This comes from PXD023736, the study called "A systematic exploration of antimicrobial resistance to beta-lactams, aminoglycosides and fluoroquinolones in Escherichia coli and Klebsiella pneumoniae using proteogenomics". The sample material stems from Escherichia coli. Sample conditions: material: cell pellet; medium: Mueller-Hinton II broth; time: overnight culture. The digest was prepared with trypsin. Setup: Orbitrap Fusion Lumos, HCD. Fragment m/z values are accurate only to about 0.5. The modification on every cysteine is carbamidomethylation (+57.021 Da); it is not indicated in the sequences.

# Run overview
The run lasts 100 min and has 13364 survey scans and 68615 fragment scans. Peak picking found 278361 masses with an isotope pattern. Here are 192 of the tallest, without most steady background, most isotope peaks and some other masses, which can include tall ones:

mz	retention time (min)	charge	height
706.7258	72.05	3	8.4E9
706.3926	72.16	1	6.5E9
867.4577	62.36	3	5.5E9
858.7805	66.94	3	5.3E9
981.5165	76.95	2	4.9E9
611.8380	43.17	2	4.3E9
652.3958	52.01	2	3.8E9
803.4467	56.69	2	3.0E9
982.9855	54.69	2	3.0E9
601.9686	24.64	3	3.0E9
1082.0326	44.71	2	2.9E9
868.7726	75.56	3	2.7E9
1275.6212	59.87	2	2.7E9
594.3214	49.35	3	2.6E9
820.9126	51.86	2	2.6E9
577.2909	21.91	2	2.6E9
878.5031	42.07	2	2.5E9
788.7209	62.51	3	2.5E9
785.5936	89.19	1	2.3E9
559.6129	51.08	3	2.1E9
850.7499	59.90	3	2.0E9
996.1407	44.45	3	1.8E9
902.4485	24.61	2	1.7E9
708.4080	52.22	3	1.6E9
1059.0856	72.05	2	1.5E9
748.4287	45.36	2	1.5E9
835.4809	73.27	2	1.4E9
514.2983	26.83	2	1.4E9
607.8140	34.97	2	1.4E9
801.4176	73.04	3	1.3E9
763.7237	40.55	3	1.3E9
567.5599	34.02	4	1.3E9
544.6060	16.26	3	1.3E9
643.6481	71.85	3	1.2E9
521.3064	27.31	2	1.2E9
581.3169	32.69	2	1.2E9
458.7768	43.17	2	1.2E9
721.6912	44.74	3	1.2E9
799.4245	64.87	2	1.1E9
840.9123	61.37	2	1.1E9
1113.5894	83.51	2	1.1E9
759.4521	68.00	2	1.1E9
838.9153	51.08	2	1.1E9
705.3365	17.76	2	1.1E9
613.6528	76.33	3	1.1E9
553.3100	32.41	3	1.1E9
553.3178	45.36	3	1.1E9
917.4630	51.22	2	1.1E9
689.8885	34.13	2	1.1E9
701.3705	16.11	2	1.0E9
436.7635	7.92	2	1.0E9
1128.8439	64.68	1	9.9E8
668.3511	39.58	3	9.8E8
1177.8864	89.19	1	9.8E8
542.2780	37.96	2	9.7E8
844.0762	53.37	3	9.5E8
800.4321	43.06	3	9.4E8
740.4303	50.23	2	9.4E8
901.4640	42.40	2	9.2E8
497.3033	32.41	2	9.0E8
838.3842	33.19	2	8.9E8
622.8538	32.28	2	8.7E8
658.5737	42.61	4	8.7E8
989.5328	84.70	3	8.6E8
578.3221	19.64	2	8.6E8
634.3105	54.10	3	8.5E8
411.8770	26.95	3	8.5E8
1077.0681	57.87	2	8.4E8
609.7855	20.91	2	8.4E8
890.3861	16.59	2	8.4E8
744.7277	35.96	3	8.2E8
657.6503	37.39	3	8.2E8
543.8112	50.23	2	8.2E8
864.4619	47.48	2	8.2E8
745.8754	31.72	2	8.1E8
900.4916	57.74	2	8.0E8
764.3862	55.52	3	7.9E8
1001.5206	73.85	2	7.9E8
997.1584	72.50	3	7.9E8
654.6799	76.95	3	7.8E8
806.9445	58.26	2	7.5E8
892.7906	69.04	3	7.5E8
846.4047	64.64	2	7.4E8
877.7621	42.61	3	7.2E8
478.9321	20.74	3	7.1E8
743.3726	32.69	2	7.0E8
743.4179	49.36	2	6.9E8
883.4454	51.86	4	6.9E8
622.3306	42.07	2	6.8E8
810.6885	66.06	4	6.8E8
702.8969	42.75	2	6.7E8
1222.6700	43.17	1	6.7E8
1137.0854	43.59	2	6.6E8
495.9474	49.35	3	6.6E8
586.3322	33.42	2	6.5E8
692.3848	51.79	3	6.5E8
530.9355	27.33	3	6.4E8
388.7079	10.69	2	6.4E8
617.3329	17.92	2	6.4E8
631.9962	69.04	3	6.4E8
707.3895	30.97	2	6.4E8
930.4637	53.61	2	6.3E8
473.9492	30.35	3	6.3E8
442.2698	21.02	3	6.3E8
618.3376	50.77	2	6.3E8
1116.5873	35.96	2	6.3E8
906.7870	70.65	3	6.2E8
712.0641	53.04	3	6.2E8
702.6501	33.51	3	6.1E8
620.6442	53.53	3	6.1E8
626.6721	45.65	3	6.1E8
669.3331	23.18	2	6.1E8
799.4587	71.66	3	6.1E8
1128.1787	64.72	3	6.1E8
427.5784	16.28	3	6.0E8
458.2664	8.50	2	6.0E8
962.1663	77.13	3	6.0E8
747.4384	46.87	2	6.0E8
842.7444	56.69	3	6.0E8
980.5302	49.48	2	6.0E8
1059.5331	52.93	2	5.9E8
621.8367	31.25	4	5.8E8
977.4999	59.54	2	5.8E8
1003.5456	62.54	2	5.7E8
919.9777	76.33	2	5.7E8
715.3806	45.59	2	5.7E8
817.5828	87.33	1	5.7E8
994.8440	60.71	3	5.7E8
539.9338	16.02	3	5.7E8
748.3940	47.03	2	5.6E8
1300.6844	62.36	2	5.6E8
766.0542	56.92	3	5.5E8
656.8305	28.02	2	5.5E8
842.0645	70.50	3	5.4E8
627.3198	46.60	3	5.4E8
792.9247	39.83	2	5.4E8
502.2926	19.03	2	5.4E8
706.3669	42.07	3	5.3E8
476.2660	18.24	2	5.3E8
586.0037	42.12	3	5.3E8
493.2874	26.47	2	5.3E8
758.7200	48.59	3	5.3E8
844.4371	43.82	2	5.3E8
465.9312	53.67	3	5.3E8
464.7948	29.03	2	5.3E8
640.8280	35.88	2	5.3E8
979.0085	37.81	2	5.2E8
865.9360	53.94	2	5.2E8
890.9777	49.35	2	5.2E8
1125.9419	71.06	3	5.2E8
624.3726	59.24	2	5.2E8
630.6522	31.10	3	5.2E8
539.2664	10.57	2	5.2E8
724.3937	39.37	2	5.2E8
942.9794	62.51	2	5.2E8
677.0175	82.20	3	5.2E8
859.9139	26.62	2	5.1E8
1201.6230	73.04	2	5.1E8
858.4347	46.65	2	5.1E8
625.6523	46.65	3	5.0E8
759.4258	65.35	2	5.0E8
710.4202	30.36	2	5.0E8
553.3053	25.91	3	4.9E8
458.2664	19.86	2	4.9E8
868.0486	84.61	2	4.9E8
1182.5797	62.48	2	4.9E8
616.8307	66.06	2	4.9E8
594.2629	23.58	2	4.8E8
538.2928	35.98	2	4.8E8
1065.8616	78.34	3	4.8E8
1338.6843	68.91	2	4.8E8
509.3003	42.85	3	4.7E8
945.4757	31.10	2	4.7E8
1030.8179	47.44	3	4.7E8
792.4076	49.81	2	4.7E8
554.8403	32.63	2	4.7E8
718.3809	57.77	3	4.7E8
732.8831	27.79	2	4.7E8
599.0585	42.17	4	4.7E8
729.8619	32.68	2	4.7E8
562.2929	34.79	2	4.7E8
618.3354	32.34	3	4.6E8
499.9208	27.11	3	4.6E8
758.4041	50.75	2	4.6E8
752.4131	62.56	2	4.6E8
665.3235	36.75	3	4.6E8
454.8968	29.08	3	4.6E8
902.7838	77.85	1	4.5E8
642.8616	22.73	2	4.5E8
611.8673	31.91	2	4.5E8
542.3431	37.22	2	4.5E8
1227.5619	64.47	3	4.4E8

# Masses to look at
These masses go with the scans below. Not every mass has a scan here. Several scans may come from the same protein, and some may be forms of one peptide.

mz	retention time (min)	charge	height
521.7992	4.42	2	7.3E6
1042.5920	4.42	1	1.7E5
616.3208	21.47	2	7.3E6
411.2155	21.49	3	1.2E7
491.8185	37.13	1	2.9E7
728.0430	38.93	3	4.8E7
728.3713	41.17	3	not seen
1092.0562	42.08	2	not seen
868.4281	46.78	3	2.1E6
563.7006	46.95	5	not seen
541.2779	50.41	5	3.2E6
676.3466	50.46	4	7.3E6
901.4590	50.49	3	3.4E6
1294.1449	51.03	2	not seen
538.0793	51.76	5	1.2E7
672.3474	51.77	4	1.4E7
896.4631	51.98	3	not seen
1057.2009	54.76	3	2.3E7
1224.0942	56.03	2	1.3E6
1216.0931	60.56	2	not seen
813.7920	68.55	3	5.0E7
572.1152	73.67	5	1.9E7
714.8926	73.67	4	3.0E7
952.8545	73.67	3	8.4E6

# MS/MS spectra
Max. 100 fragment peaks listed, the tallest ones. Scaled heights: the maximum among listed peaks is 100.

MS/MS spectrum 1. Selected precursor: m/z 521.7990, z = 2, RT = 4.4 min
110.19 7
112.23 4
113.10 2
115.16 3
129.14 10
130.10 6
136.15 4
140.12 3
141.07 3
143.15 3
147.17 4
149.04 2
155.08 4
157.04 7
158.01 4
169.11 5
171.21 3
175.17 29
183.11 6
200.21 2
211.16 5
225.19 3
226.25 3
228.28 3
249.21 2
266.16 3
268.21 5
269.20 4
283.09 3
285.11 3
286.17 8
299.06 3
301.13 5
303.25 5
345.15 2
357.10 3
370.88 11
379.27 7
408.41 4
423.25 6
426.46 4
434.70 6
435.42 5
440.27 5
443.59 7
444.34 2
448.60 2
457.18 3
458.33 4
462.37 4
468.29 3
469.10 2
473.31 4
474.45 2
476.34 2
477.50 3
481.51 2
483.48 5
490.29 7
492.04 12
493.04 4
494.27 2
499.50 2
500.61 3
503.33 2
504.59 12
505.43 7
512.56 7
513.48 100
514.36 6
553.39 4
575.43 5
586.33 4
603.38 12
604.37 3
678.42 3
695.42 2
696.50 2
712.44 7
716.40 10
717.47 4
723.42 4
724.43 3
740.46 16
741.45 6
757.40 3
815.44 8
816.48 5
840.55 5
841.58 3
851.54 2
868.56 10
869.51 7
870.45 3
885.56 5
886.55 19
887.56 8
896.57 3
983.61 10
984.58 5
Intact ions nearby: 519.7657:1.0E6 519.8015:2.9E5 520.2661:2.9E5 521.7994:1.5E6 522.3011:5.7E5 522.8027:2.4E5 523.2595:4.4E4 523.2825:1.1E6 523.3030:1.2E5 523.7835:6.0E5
Identified fragments: {"Imm-H": 110.19, "a(1)": 129.14, "Imm-Y": 136.15, "y(1)": 175.17, "a(2)": 200.21, "b(2)-NH3": 211.16, "y(2)-NH3": 286.17, "y(2)": 303.25, "b(6)++": 370.88, "y(3)-NH3": 423.25, "y(3)": 440.27, "b(4)-NH3": 473.31, "b(4)": 490.29, "y(4)": 553.39, "b(5)-NH3": 586.33, "b(5)": 603.38, "b(5) M+1": 604.37, "y(5)": 716.40, "y(5) M+1": 717.47, "b(6)-NH3": 723.42, "b(6)": 740.46, "b(6) M+1": 741.45, "y(6)": 815.44, "y(6) M+1": 816.48, "b(7)-NH3": 851.54, "b(7)": 868.56, "y(7)": 886.55, "y(7) M+1": 887.56}
Top candidate: RAVYLHQR - very high, 99%

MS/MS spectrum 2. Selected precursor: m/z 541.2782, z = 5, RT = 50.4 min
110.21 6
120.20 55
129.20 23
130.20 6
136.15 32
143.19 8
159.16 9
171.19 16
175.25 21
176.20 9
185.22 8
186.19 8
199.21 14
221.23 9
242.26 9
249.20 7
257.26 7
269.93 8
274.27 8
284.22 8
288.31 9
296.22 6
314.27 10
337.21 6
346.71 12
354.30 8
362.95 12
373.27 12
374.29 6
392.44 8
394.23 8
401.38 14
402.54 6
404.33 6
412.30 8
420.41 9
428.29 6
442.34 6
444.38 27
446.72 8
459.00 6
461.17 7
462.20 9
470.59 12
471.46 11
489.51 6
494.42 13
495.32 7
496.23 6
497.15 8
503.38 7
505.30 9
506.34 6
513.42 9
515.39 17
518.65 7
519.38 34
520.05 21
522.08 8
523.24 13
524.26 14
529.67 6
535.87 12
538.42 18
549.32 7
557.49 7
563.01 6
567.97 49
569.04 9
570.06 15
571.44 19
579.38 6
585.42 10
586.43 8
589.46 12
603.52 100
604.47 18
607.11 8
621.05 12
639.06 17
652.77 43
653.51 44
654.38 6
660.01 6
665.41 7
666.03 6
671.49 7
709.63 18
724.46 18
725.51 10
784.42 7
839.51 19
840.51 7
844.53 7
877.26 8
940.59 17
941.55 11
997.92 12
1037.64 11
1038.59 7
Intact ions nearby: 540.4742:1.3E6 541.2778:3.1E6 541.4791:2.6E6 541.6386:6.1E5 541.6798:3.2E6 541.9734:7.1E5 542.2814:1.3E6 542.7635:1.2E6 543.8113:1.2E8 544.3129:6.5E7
Identified fragments: {"Imm-H": 110.21, "Imm-F": 120.20, "Imm-W": 159.16, "y(1)": 175.25, "y(4)++": 269.93, "y(2)": 288.31, "y(5)++": 362.95, "y(3)": 401.38, "y(6)++": 420.41, "b(7)++": 446.72, "b(8)++": 503.38, "y(8)++": 519.38, "y(4)": 538.42, "b(9)++": 567.97, "y(9)++": 570.06, "b(10)++": 603.52, "b(11)++": 652.77, "b(12)++": 709.63, "y(5)": 724.46, "y(5) M+1": 725.51, "y(6)": 839.51, "y(7)": 940.59, "y(7) M+1": 941.55, "y(8)": 1037.64, "y(8) M+1": 1038.59}
Top candidate: M[Oxidation]AHQHDRLEAVIFTPTDWHLLR - very high, 99%

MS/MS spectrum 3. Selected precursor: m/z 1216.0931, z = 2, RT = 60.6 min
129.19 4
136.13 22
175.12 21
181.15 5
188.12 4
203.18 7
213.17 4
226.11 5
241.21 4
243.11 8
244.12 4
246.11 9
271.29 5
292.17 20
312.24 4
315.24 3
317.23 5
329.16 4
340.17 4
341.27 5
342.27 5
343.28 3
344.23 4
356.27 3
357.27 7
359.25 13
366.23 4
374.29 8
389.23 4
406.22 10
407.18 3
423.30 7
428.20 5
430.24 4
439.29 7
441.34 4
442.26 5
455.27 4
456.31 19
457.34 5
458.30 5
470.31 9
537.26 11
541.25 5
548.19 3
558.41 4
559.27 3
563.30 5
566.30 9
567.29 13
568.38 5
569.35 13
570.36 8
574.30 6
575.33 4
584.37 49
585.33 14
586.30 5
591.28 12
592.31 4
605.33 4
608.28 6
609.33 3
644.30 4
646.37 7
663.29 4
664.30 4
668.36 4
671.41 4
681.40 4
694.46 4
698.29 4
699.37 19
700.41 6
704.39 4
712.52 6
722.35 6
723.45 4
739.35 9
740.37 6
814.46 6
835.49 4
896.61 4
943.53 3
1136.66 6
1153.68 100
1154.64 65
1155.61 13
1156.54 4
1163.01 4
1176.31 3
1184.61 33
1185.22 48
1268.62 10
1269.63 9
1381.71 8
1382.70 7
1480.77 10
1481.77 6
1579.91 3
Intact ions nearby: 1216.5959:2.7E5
Identified fragments: {"Imm-Y": 136.13, "y(1) or a(2)": 175.12, "b(2)": 203.18, "y(2)-NH3": 271.29, "y(3)-H2O": 341.27, "y(3)-NH3": 342.27, "y(3)": 359.25, "b(3)": 366.23, "y(4)-NH3": 439.29, "y(4)": 456.31, "y(4) M+1": 457.34, "y(5)-H2O": 566.30, "y(5)-NH3": 567.29, "y(5)-NH3 M+1": 568.38, "y(5)": 584.37, "y(5) M+1": 585.33, "b(5)-NH3": 591.28, "b(5)-NH3 M+1": 592.31, "b(5)": 608.28, "b(5) M+1": 609.33, "y(6)-H2O": 681.40, "y(6)": 699.37, "y(6) M+1": 700.41, "b(6)-NH3": 722.35, "b(6)-NH3 M+1": 723.45, "b(6)": 739.35, "y(7)": 814.46, "b(7)-NH3": 835.49, "y(10)": 1153.68, "y(10) M+1": 1154.64, "y(11)": 1268.62, "y(11) M+1": 1269.63, "y(12)": 1381.71, "y(12) M+1": 1382.70, "y(13)": 1480.77, "y(13) M+1": 1481.77, "y(14)": 1579.91}
Top candidate: AMYQNMLVVIDPNQDDQPALR - very high, 99%

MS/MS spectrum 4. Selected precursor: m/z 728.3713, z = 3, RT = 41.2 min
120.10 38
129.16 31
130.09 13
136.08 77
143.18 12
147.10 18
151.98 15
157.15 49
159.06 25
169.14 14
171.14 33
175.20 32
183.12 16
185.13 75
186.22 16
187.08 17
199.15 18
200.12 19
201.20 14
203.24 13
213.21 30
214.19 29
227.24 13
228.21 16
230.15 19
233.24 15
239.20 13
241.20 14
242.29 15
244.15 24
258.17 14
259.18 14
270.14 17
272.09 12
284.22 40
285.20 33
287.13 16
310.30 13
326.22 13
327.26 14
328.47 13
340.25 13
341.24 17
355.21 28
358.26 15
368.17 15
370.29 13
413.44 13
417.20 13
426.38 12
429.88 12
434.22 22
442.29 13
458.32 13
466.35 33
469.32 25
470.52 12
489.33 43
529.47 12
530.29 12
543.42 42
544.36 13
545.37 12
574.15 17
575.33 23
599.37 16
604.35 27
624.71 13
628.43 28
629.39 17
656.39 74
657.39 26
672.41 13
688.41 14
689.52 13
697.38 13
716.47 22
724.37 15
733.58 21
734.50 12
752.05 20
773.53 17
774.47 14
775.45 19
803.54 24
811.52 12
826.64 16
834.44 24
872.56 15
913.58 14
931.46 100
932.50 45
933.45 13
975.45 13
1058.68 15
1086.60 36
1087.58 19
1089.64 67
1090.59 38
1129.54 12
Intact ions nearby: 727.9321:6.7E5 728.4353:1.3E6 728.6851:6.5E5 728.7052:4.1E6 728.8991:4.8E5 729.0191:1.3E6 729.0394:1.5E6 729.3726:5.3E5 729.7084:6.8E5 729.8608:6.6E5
Identified fragments: {"y(1)-H2O": 129.16, "Imm-Y": 136.08, "y(1)": 147.10, "a(2)": 157.15, "b(2)": 185.13, "y(2)-H2O": 258.17, "b(3)": 284.22, "b(4)": 355.21, "y(5)": 575.33, "y(12)++": 716.47, "y(13)++": 752.05, "y(9)": 1086.60, "y(9) M+1": 1087.58}
Top candidate: ALVAVNLASEEPYHNALN[Deamidated]EK - moderate, 65% / ALVAVNLASEEPYHN[Deamidated]ALNEK - very low, 30%

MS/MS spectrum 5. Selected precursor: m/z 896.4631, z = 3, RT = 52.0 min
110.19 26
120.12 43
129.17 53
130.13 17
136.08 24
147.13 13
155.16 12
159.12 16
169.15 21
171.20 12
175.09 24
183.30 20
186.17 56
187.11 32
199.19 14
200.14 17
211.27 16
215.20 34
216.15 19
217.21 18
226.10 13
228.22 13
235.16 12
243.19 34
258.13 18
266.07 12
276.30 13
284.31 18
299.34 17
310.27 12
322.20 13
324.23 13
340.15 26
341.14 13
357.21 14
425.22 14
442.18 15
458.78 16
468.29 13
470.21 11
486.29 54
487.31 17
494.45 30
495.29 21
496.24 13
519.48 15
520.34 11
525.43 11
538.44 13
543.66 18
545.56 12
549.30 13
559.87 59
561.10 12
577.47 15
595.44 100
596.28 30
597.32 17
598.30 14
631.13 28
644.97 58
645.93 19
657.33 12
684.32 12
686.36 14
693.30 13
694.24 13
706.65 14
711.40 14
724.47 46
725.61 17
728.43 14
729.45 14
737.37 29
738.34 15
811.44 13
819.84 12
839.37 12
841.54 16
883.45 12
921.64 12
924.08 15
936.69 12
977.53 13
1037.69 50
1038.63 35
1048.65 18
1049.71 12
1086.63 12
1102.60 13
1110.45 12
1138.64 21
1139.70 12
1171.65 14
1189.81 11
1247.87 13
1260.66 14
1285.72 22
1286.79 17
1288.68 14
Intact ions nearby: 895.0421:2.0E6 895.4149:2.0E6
Identified fragments: {"Imm-H": 110.19, "Imm-F": 120.12, "Imm-W": 159.12, "y(1) or a(2)": 175.09, "b(3)-H2O": 322.20, "b(3)": 340.15, "b(4)": 468.29, "y(8)++": 519.48, "y(4)": 538.44, "b(9)++": 559.87, "b(10)++": 595.44, "b(11)++": 644.97, "y(5)": 724.47, "y(5) M+1": 725.61, "y(6)": 839.37, "y(8)": 1037.69, "y(8) M+1": 1038.63, "y(9)": 1138.64, "y(9) M+1": 1139.70, "y(10)": 1285.72, "y(10) M+1": 1286.79, "b(11)": 1288.68}
Top candidate: MAHQHDRLEAVIFTPTDWHLLR as its M+1 isotope - very high, 99%

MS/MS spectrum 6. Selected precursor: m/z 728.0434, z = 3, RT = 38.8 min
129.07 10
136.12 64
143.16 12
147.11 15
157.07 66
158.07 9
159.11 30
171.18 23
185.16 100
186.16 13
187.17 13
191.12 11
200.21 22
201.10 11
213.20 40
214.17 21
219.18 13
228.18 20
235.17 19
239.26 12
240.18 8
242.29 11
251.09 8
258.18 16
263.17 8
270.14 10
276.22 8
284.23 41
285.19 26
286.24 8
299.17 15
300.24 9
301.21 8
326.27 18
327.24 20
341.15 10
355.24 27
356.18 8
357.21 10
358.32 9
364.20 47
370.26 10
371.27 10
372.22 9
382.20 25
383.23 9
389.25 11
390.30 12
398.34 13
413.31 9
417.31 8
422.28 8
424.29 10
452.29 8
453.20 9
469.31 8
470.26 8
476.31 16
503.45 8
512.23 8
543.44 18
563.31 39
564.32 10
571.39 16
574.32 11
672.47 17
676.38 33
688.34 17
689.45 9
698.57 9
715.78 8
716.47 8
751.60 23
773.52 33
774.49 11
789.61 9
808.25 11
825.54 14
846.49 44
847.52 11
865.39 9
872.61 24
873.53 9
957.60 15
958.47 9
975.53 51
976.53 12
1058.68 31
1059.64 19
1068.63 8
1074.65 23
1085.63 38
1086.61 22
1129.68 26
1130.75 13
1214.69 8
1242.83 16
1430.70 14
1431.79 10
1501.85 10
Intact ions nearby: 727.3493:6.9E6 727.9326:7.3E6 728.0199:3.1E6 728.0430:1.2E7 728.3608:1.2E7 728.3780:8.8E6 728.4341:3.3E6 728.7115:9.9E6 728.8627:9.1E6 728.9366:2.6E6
Identified fragments: {"y(1)-H2O": 129.07, "Imm-Y": 136.12, "y(1)": 147.11, "a(2)": 157.07, "b(2)": 185.16, "y(2)-H2O": 258.18, "y(2)": 276.22, "b(3)": 284.23, "b(4)": 355.24, "b(4) M+1": 356.18, "y(3)": 390.30, "y(7)++": 413.31, "y(4)": 503.45, "y(9)++": 543.44, "y(5)": 574.32, "y(11)++": 672.47, "y(6)": 688.34, "y(6) M+1": 689.45, "y(12)++": 715.78, "y(13)++": 751.60, "y(14)++": 808.25, "y(7)": 825.54, "y(15)++": 865.39, "y(9)-NH3": 1068.63, "y(9)": 1085.63, "y(9) M+1": 1086.61, "y(10)": 1214.69, "y(12)": 1430.70, "y(12) M+1": 1431.79, "y(13)": 1501.85}
Top candidate: ALVAVNLASEEPYHNALNEK - very high, 98%

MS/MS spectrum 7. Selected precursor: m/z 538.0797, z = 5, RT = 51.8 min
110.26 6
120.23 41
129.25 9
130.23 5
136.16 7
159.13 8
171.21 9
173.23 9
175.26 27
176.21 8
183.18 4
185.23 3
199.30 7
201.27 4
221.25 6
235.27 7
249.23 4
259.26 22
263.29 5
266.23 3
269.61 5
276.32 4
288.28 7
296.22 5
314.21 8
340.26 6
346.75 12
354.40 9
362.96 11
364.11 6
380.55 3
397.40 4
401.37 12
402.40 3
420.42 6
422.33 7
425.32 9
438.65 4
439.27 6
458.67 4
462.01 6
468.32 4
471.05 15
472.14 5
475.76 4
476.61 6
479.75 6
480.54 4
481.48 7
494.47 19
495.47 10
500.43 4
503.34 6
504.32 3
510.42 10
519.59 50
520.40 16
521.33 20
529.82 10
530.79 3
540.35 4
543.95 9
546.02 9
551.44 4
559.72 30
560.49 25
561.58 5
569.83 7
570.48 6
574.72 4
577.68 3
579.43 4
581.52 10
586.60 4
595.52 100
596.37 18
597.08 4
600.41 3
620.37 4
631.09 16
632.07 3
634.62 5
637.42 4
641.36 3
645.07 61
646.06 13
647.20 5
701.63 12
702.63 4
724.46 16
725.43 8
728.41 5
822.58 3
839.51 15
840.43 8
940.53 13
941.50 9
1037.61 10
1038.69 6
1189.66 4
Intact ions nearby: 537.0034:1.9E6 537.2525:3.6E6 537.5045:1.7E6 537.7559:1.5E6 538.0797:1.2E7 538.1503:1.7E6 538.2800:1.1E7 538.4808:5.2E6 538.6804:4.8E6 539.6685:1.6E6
Relative to scan 2, the neutral mass is about 15.99 Da lighter. Recurring here: scan 2's y(2), y(3), y(5), y(5)++, y(6), y(7), y(8) and y(8)++. Moved by the same mass, divided by the ion's charge: that scan's b(9)++ to 559.72, b(10)++ to 595.52, b(11)++ to 645.07, b(12)++ to 701.63.
Identified fragments: {"Imm-H": 110.26, "Imm-F": 120.23, "Imm-W": 159.13, "y(1)": 175.26, "y(2)": 288.28, "b(3)": 340.26, "y(5)++": 362.96, "y(3)": 401.37, "y(3) M+1": 402.40, "b(4)": 468.32, "y(7)++": 471.05, "y(8)++": 519.59, "y(4)-NH3": 521.33, "b(9)++": 559.72, "b(10)++": 595.52, "b(11)++": 645.07, "b(12)++": 701.63, "y(5)": 724.46, "y(5) M+1": 725.43, "y(6)": 839.51, "y(6) M+1": 840.43, "y(7)": 940.53, "y(7) M+1": 941.50, "y(8)": 1037.61, "y(8) M+1": 1038.69, "b(10)": 1189.66}
Top candidate: MAHQHDRLEAVIFTPTDWHLLR - very high, 99%

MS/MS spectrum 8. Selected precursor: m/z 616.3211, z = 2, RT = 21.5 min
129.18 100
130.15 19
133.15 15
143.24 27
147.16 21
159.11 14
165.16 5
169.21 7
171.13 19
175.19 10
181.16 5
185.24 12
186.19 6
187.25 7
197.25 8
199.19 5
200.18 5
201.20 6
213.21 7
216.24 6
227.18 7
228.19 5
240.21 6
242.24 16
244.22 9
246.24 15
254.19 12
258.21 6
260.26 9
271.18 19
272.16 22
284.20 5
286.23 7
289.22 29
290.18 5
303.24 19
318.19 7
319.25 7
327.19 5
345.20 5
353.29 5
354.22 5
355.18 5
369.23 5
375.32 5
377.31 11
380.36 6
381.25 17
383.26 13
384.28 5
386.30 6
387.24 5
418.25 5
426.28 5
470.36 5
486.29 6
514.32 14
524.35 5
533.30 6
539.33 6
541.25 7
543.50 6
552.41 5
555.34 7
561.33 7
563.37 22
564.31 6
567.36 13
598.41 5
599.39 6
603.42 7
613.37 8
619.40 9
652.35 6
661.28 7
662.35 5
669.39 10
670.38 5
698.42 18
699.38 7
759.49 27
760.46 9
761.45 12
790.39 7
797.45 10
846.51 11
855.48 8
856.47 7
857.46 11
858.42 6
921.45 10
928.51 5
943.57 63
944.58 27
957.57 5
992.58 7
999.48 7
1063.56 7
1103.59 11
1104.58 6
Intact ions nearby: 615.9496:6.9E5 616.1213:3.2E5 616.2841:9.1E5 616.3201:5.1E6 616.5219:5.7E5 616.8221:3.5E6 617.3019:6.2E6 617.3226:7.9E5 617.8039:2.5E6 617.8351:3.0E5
Identified fragments: {"y(1)-H2O": 129.18, "y(1)": 147.16, "Imm-W": 159.11, "y(2)": 246.24, "b(2)-H2O": 271.18, "b(2)-NH3": 272.16, "b(2)": 289.22, "b(3)-NH3": 369.23, "y(3)": 377.31, "b(3)": 386.30, "y(4)": 563.37, "y(4) M+1": 564.31, "b(6)-NH3": 652.35, "b(6)": 669.39, "b(6) M+1": 670.38, "y(6)": 759.49, "y(6) M+1": 760.46, "y(7)": 846.51, "b(7)": 855.48, "y(8)": 943.57, "y(8) M+1": 944.58, "y(9)": 1103.59, "y(9) M+1": 1104.58}
Top candidate: KCPSPVWMVK - very high, 99%

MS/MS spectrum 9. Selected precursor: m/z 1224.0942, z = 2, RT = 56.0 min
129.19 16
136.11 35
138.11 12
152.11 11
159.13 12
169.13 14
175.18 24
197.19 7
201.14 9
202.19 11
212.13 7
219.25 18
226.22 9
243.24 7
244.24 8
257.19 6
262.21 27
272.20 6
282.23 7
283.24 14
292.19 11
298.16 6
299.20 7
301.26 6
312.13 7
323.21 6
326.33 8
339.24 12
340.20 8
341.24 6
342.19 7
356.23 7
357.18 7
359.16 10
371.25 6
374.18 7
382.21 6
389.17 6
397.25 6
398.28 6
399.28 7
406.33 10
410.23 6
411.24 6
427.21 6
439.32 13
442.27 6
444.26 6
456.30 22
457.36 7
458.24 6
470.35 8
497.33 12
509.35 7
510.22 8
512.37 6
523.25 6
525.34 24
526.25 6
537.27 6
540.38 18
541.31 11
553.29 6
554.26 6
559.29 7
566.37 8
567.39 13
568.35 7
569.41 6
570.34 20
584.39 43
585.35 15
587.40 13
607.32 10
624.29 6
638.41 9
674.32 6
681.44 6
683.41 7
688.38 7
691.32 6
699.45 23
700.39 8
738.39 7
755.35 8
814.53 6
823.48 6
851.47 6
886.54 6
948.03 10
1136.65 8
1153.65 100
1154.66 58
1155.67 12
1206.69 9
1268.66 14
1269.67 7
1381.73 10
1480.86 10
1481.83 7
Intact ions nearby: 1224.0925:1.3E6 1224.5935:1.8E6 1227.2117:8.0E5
Against scan 3, this peptide measures about 16.00 Da heavier. Recurring here: scan 3's y(4), y(5), y(6), y(7), y(10), y(11), y(12) and y(13). Shifted by that mass: scan 3's b(2) to 219.25, b(3) to 382.21, b(5) to 624.29, b(6) to 755.35.
Identified fragments: {"Imm-Y": 136.11, "y(1)": 175.18, "b(2)-H2O": 201.14, "b(2)": 219.25, "y(3)-NH3": 342.19, "y(3)": 359.16, "b(3)": 382.21, "y(4)-NH3": 439.32, "y(4)": 456.30, "y(4) M+1": 457.36, "b(4)": 510.22, "y(5)-H2O": 566.37, "y(5)-NH3": 567.39, "y(5)": 584.39, "y(5) M+1": 585.35, "b(5)-NH3": 607.32, "b(5)": 624.29, "y(6)-H2O": 681.44, "y(6)": 699.45, "y(6) M+1": 700.39, "b(6)-NH3": 738.39, "b(6)": 755.35, "y(7)": 814.53, "b(7)-NH3": 851.47, "y(10)-NH3": 1136.65, "y(10)": 1153.65, "y(10) M+1": 1154.66, "y(11)": 1268.66, "y(11) M+1": 1269.67, "y(12)": 1381.73, "y(13)": 1480.86, "y(13) M+1": 1481.83}
Top candidate: AM[Oxidation]YQNMLVVIDPNQDDQPALR - very high, 99%

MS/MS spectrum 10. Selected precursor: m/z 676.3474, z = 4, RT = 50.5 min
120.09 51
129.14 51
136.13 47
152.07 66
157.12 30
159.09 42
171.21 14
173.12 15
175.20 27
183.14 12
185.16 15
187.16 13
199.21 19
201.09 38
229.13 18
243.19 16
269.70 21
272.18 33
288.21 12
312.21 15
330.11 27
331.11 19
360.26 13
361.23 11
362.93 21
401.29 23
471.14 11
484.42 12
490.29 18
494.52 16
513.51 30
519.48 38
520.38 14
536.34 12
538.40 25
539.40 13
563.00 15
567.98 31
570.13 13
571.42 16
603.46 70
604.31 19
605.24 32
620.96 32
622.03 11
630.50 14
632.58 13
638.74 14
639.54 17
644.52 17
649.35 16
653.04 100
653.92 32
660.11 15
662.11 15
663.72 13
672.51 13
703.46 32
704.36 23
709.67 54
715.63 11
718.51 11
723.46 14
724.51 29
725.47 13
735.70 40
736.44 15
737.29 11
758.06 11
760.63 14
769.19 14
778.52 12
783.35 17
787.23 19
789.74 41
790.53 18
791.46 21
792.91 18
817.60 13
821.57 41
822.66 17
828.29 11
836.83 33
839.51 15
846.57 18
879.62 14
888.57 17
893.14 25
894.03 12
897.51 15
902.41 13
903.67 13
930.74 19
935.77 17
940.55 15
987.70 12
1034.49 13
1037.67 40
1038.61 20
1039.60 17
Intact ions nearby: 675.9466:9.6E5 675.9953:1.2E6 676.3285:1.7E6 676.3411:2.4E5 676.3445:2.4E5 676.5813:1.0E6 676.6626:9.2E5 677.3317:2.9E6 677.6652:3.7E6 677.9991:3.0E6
Same neutral mass as scan 2, at another charge and at about the same time. Shared peaks include scan 2's y(2), y(3), y(4), y(5), y(6), y(7), y(8) and y(8)++.
Identified fragments: {"Imm-F": 120.09, "Imm-W": 159.09, "y(1)": 175.20, "b(2)-H2O or y(3)++": 201.09, "y(2)": 288.21, "y(3)": 401.29, "y(8)++": 519.48, "y(4)": 538.40, "b(9)++": 567.98, "b(10)++": 603.46, "b(11)++": 653.04, "b(12)++": 709.67, "y(5)": 724.51, "y(5) M+1": 725.47, "b(6)": 736.44, "y(6)": 839.51, "y(7)": 940.55, "y(8)": 1037.67, "y(8) M+1": 1038.61}
Top candidate: M[Oxidation]AHQHDRLEAVIFTPTDWHLLR - very high, 99%

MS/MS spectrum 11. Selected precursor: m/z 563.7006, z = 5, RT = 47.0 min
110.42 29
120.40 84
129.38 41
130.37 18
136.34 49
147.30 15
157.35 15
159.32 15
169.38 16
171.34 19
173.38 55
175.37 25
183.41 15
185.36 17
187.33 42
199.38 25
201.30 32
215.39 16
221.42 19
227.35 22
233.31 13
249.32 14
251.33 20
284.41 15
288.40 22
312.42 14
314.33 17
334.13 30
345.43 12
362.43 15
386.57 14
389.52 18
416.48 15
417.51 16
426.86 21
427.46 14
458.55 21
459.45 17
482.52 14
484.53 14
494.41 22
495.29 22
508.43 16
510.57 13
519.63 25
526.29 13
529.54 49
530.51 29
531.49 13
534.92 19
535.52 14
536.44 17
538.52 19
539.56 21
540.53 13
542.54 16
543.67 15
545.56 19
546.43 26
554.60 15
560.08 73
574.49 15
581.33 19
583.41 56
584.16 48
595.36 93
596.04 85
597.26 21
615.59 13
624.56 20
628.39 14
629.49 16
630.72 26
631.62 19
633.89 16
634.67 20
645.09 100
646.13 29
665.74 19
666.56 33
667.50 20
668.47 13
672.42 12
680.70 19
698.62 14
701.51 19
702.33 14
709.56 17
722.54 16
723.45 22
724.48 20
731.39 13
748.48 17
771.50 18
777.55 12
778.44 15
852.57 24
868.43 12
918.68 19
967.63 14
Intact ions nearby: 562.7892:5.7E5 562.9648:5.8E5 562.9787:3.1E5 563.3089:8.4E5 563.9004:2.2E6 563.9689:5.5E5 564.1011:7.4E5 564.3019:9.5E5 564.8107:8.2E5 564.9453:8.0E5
Against scan 7, this peptide measures about 128.10 Da heavier. Recurring here: that scan's b(9)++, b(10)++, b(11)++ and b(12)++. Shifted by that mass: that scan's y(2) to 416.48 (y(3) here), y(3) to 529.54 (y(4) here), y(5) to 852.57 (y(6) here), y(6) to 967.63 (y(7) here).
Identified fragments: {"Imm-F": 120.40, "y(1)": 147.30, "Imm-W": 159.32, "y(5)++": 334.13, "y(3)": 416.48, "y(4)": 529.54, "b(9)++": 560.08, "b(15)+++ or y(9)++": 583.41, "b(10)++": 595.36, "b(11)++": 645.09, "y(5)": 666.56, "b(12)++": 701.51, "y(6)": 852.57, "y(7)": 967.63}
Top candidate: MAHQHDRLEAVIFTPTDWHLLRK - very high, 99%

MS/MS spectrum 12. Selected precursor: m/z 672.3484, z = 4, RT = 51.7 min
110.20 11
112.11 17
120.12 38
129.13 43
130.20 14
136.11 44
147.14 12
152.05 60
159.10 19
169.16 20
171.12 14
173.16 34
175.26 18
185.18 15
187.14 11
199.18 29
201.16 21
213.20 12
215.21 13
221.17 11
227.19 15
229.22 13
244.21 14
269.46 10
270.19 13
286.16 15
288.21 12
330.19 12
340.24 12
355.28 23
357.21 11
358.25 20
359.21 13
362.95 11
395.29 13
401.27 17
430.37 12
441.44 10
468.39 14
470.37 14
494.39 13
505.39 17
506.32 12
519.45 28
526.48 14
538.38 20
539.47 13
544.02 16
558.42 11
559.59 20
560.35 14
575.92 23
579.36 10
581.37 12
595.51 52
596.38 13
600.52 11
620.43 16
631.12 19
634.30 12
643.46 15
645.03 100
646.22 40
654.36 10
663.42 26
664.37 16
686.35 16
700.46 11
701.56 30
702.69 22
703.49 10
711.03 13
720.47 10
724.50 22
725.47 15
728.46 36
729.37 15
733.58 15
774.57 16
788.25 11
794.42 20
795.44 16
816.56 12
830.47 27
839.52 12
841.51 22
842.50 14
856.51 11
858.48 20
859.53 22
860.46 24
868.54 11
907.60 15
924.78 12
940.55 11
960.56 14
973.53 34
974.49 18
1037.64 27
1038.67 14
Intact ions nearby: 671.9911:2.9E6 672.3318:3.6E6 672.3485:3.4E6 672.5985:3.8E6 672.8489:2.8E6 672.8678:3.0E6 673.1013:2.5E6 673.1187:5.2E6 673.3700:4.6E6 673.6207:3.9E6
The same neutral mass as scan 7, at another charge and at about the same time. Recurring here: scan 7's b(12)++, y(1), y(2), y(3), y(5), y(6), y(7) and y(8).
Identified fragments: {"Imm-H": 110.20, "Imm-F": 120.12, "Imm-W": 159.10, "y(1)": 175.26, "y(2)": 288.21, "b(3)": 340.24, "y(3)": 401.27, "y(4)": 538.38, "b(10)++": 595.51, "b(11)++": 645.03, "b(12)++": 701.56, "y(5)": 724.50, "y(6)": 839.52, "b(16)++": 924.78, "y(7)": 940.55, "y(8)": 1037.64, "y(8) M+1": 1038.67}
Top candidate: MAHQHDRLEAVIFTPTDWHLLR - very high, 99%

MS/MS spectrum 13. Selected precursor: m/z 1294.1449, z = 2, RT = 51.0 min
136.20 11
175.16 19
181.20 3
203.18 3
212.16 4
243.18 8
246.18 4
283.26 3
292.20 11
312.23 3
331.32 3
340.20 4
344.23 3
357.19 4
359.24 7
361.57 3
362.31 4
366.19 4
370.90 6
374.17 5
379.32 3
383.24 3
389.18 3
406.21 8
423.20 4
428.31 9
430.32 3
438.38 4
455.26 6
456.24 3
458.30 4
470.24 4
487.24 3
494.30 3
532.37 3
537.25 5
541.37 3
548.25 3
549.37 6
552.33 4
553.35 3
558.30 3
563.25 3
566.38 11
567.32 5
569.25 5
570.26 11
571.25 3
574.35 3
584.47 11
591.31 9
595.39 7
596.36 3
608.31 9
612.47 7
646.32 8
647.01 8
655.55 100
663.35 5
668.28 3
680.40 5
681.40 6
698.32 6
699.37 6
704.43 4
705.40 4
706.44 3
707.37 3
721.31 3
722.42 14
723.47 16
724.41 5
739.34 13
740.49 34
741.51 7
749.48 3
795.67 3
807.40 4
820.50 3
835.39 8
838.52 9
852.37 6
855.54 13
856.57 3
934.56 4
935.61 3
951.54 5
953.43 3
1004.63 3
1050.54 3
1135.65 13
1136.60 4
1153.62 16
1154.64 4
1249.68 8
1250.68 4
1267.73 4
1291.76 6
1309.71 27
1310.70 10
Against scan 3, this peptide measures about 156.10 Da heavier. Shared peaks include that scan's b(2), b(3), b(5) and b(6). Moved by the same mass: scan 3's y(4) to 612.47 (y(5) here), y(5) to 740.49 (y(6) here), y(6) to 855.54 (y(7) here), y(10) to 1309.71 (y(11) here).
Identified fragments: {"Imm-Y": 136.20, "y(1) or a(2)": 175.16, "b(2)": 203.18, "y(2)": 331.32, "b(3)": 366.19, "b(4)": 494.30, "b(5)-NH3": 591.31, "y(5)-NH3": 595.39, "y(5)-NH3 M+1": 596.36, "b(5)": 608.31, "y(5)": 612.47, "y(11)++": 655.55, "b(6)-H2O": 721.31, "y(6)-H2O or b(6)-NH3": 722.42, "y(6)-NH3": 723.47, "y(6)-NH3 M+1": 724.41, "b(6)": 739.34, "y(6)": 740.49, "y(6) M+1": 741.51, "b(7)-NH3": 835.39, "y(7)-NH3": 838.52, "b(7)": 852.37, "y(7)": 855.54, "y(7) M+1": 856.57, "b(8)-NH3": 934.56, "b(8)-NH3 M+1": 935.61, "b(8)": 951.54, "b(9)": 1050.54, "a(10)": 1135.65, "y(21)-H2O++": 1249.68, "y(11)-H2O": 1291.76, "y(11)": 1309.71, "y(11) M+1": 1310.70}
Top candidate: AMYQNMLVVIDPNQDDQPALRR - very high, 99%

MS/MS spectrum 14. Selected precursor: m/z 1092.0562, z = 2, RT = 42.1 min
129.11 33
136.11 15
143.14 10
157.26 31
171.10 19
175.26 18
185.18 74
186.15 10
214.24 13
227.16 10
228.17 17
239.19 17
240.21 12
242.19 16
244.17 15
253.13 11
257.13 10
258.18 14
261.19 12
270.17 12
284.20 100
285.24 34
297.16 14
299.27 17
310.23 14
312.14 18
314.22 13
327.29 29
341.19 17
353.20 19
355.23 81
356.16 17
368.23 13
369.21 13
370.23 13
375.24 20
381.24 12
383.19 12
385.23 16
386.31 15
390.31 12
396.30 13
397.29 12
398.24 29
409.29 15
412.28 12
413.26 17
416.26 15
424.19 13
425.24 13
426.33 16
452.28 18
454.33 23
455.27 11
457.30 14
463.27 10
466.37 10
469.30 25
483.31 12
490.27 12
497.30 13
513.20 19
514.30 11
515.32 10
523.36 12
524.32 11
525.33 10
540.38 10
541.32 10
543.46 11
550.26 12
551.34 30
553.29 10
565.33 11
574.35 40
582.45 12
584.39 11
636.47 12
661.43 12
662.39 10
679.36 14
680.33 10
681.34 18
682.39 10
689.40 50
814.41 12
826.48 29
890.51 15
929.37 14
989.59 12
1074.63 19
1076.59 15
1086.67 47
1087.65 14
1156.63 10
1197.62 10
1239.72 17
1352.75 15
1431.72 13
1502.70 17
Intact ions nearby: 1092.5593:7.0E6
Relative to scan 6, the neutral mass is about 0.99 Da heavier. Shared peaks include scan 6's b(2), b(3), b(4), y(3) and y(5).
Identified fragments: {"y(1)-H2O": 129.11, "Imm-Y": 136.11, "a(2)": 157.26, "b(2)": 185.18, "y(2)-H2O": 258.18, "b(3)": 284.20, "a(4)": 327.29, "b(4)": 355.23, "b(4) M+1": 356.16, "y(3)": 390.31, "a(5)": 426.33, "b(5)": 454.33, "a(6)": 540.38, "b(6)-H2O": 550.26, "b(6)-NH3": 551.34, "y(5)": 574.35, "b(7)": 681.34, "b(7) M+1": 682.39, "y(6)": 689.40, "y(7)": 826.48, "y(8)": 989.59, "y(9)": 1086.67, "y(9) M+1": 1087.65, "y(10)-H2O": 1197.62, "y(12)": 1431.72, "y(13)": 1502.70}
Top candidate: ALVAVNLASEEPYHN[Deamidated]ALNEK - very high, 98%

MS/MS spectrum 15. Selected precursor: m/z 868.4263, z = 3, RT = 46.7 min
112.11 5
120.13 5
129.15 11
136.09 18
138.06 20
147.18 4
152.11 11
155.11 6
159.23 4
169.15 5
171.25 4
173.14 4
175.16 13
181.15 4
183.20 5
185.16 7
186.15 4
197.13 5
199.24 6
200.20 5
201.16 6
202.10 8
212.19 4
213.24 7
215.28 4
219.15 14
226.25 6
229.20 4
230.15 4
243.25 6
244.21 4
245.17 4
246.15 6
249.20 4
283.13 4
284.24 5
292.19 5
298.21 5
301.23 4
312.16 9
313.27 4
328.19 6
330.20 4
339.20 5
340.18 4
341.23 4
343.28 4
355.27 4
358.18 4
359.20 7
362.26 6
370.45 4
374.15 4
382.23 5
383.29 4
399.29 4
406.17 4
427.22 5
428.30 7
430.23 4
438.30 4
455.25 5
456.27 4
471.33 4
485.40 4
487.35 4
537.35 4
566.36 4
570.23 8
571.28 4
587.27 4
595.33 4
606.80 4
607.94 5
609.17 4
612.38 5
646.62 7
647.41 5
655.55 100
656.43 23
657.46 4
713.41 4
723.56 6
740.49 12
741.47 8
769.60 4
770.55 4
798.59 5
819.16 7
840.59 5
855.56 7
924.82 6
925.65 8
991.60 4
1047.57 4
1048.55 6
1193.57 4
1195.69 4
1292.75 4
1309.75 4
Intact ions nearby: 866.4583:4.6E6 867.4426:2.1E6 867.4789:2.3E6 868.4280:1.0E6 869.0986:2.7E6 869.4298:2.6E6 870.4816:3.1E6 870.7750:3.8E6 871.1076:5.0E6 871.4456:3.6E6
Against scan 13, this peptide measures about 15.98 Da heavier. Recurring here: that scan's y(5), y(6), y(7), y(11) and y(11)++. Moved by the same mass: that scan's b(2) to 219.15, b(3) to 382.23.
Identified fragments: {"Imm-Y": 136.09, "y(1)": 175.16, "b(2)-H2O": 201.16, "b(2)": 219.15, "b(3)": 382.23, "y(5)": 612.38, "y(11)++": 655.55, "y(6)": 740.49, "y(7)": 855.56, "b(9)-H2O": 1048.55, "y(11)": 1309.75}
Top candidate: AM[Oxidation]YQNMLVVIDPNQDDQPALRR - very high, 99%

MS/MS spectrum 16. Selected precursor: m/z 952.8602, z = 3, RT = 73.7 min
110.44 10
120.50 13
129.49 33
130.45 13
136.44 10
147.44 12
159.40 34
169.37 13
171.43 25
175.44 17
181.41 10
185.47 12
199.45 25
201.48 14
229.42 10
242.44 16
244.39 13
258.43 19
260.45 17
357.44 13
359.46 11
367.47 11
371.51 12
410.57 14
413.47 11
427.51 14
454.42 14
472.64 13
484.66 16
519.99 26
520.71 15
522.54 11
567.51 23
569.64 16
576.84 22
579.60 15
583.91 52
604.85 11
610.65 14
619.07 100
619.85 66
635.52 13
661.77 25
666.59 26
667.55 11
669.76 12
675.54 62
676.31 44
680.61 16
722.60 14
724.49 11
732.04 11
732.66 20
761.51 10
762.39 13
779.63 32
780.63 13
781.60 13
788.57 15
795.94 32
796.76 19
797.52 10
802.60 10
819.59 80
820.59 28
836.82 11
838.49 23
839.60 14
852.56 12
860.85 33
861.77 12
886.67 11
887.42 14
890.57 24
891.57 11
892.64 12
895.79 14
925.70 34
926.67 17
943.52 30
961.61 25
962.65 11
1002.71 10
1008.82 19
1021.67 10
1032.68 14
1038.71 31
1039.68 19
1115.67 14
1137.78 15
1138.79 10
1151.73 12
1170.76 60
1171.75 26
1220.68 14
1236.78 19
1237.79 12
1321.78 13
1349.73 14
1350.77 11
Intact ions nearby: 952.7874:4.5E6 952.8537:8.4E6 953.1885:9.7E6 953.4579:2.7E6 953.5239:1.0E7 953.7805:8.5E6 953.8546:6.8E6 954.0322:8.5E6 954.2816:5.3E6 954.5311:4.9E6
Identified fragments: {"y(1)": 147.44, "Imm-W": 159.40, "b(2)": 199.45, "y(2)": 260.45, "a(3)": 357.44, "y(3)": 359.46, "y(4)": 472.64, "b(4)": 522.54, "y(11)++ or y(5)-H2O": 569.64, "b(10)++": 619.07, "b(11)++": 675.54, "y(6)": 724.49, "b(12)++": 732.04, "b(13)++ or b(21)+++": 795.94, "y(8)": 838.49, "y(8) M+1": 839.60, "b(14)++": 860.85, "y(9)": 925.70, "y(9) M+1": 926.67, "y(10)-NH3": 1021.67, "y(10)": 1038.71, "y(10) M+1": 1039.68, "y(11)": 1137.78, "y(11) M+1": 1138.79, "b(10) or y(22)++": 1236.78, "b(11)": 1349.73, "b(11) M+1": 1350.77}
Top candidate: VVWHNRPFEAIIQEVISGGHDLVLK - very high, 99%

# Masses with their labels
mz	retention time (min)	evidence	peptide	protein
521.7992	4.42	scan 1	RAVYLHQR	uspE
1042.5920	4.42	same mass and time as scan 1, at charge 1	RAVYLHQR	uspE
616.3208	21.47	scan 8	KCPSPVWMVK	uspE
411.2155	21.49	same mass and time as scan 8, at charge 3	KCPSPVWMVK	uspE
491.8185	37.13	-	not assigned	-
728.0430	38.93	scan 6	ALVAVNLASEEPYHNALNEK	uspE
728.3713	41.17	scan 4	ALVAVNLASEEPYHNALN[Deamidated]EK (site uncertain)	uspE
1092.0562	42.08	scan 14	ALVAVNLASEEPYHN[Deamidated]ALNEK	uspE
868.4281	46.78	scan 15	AM[Oxidation]YQNMLVVIDPNQDDQPALRR	uspE
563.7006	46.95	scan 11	MAHQHDRLEAVIFTPTDWHLLRK	uspE
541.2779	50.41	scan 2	M[Oxidation]AHQHDRLEAVIFTPTDWHLLR	uspE
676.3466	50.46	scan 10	M[Oxidation]AHQHDRLEAVIFTPTDWHLLR	uspE
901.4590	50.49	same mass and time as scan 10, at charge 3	M[Oxidation]AHQHDRLEAVIFTPTDWHLLR	uspE
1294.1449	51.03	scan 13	AMYQNMLVVIDPNQDDQPALRR	uspE
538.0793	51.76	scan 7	MAHQHDRLEAVIFTPTDWHLLR	uspE
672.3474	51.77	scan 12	MAHQHDRLEAVIFTPTDWHLLR	uspE
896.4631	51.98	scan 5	MAHQHDRLEAVIFTPTDWHLLR as its M+1 isotope	uspE
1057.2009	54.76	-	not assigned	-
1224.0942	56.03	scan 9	AM[Oxidation]YQNMLVVIDPNQDDQPALR	uspE
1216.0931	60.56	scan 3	AMYQNMLVVIDPNQDDQPALR	uspE
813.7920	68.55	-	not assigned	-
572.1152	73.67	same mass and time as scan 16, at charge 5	VVWHNRPFEAIIQEVISGGHDLVLK	uspE
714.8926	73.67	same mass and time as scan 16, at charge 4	VVWHNRPFEAIIQEVISGGHDLVLK	uspE
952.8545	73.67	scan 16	VVWHNRPFEAIIQEVISGGHDLVLK	uspE

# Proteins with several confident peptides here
- Scans 1, 2, 3, 4, 5, 6, 7, 8, 9, 10, 11, 12, 13, 14, 15 and 16: 8 peptides of Universal stress protein E (uspE, P0AAC2). These scans cover residues 2-30, 90-146 and 156-175 of its 316 residues.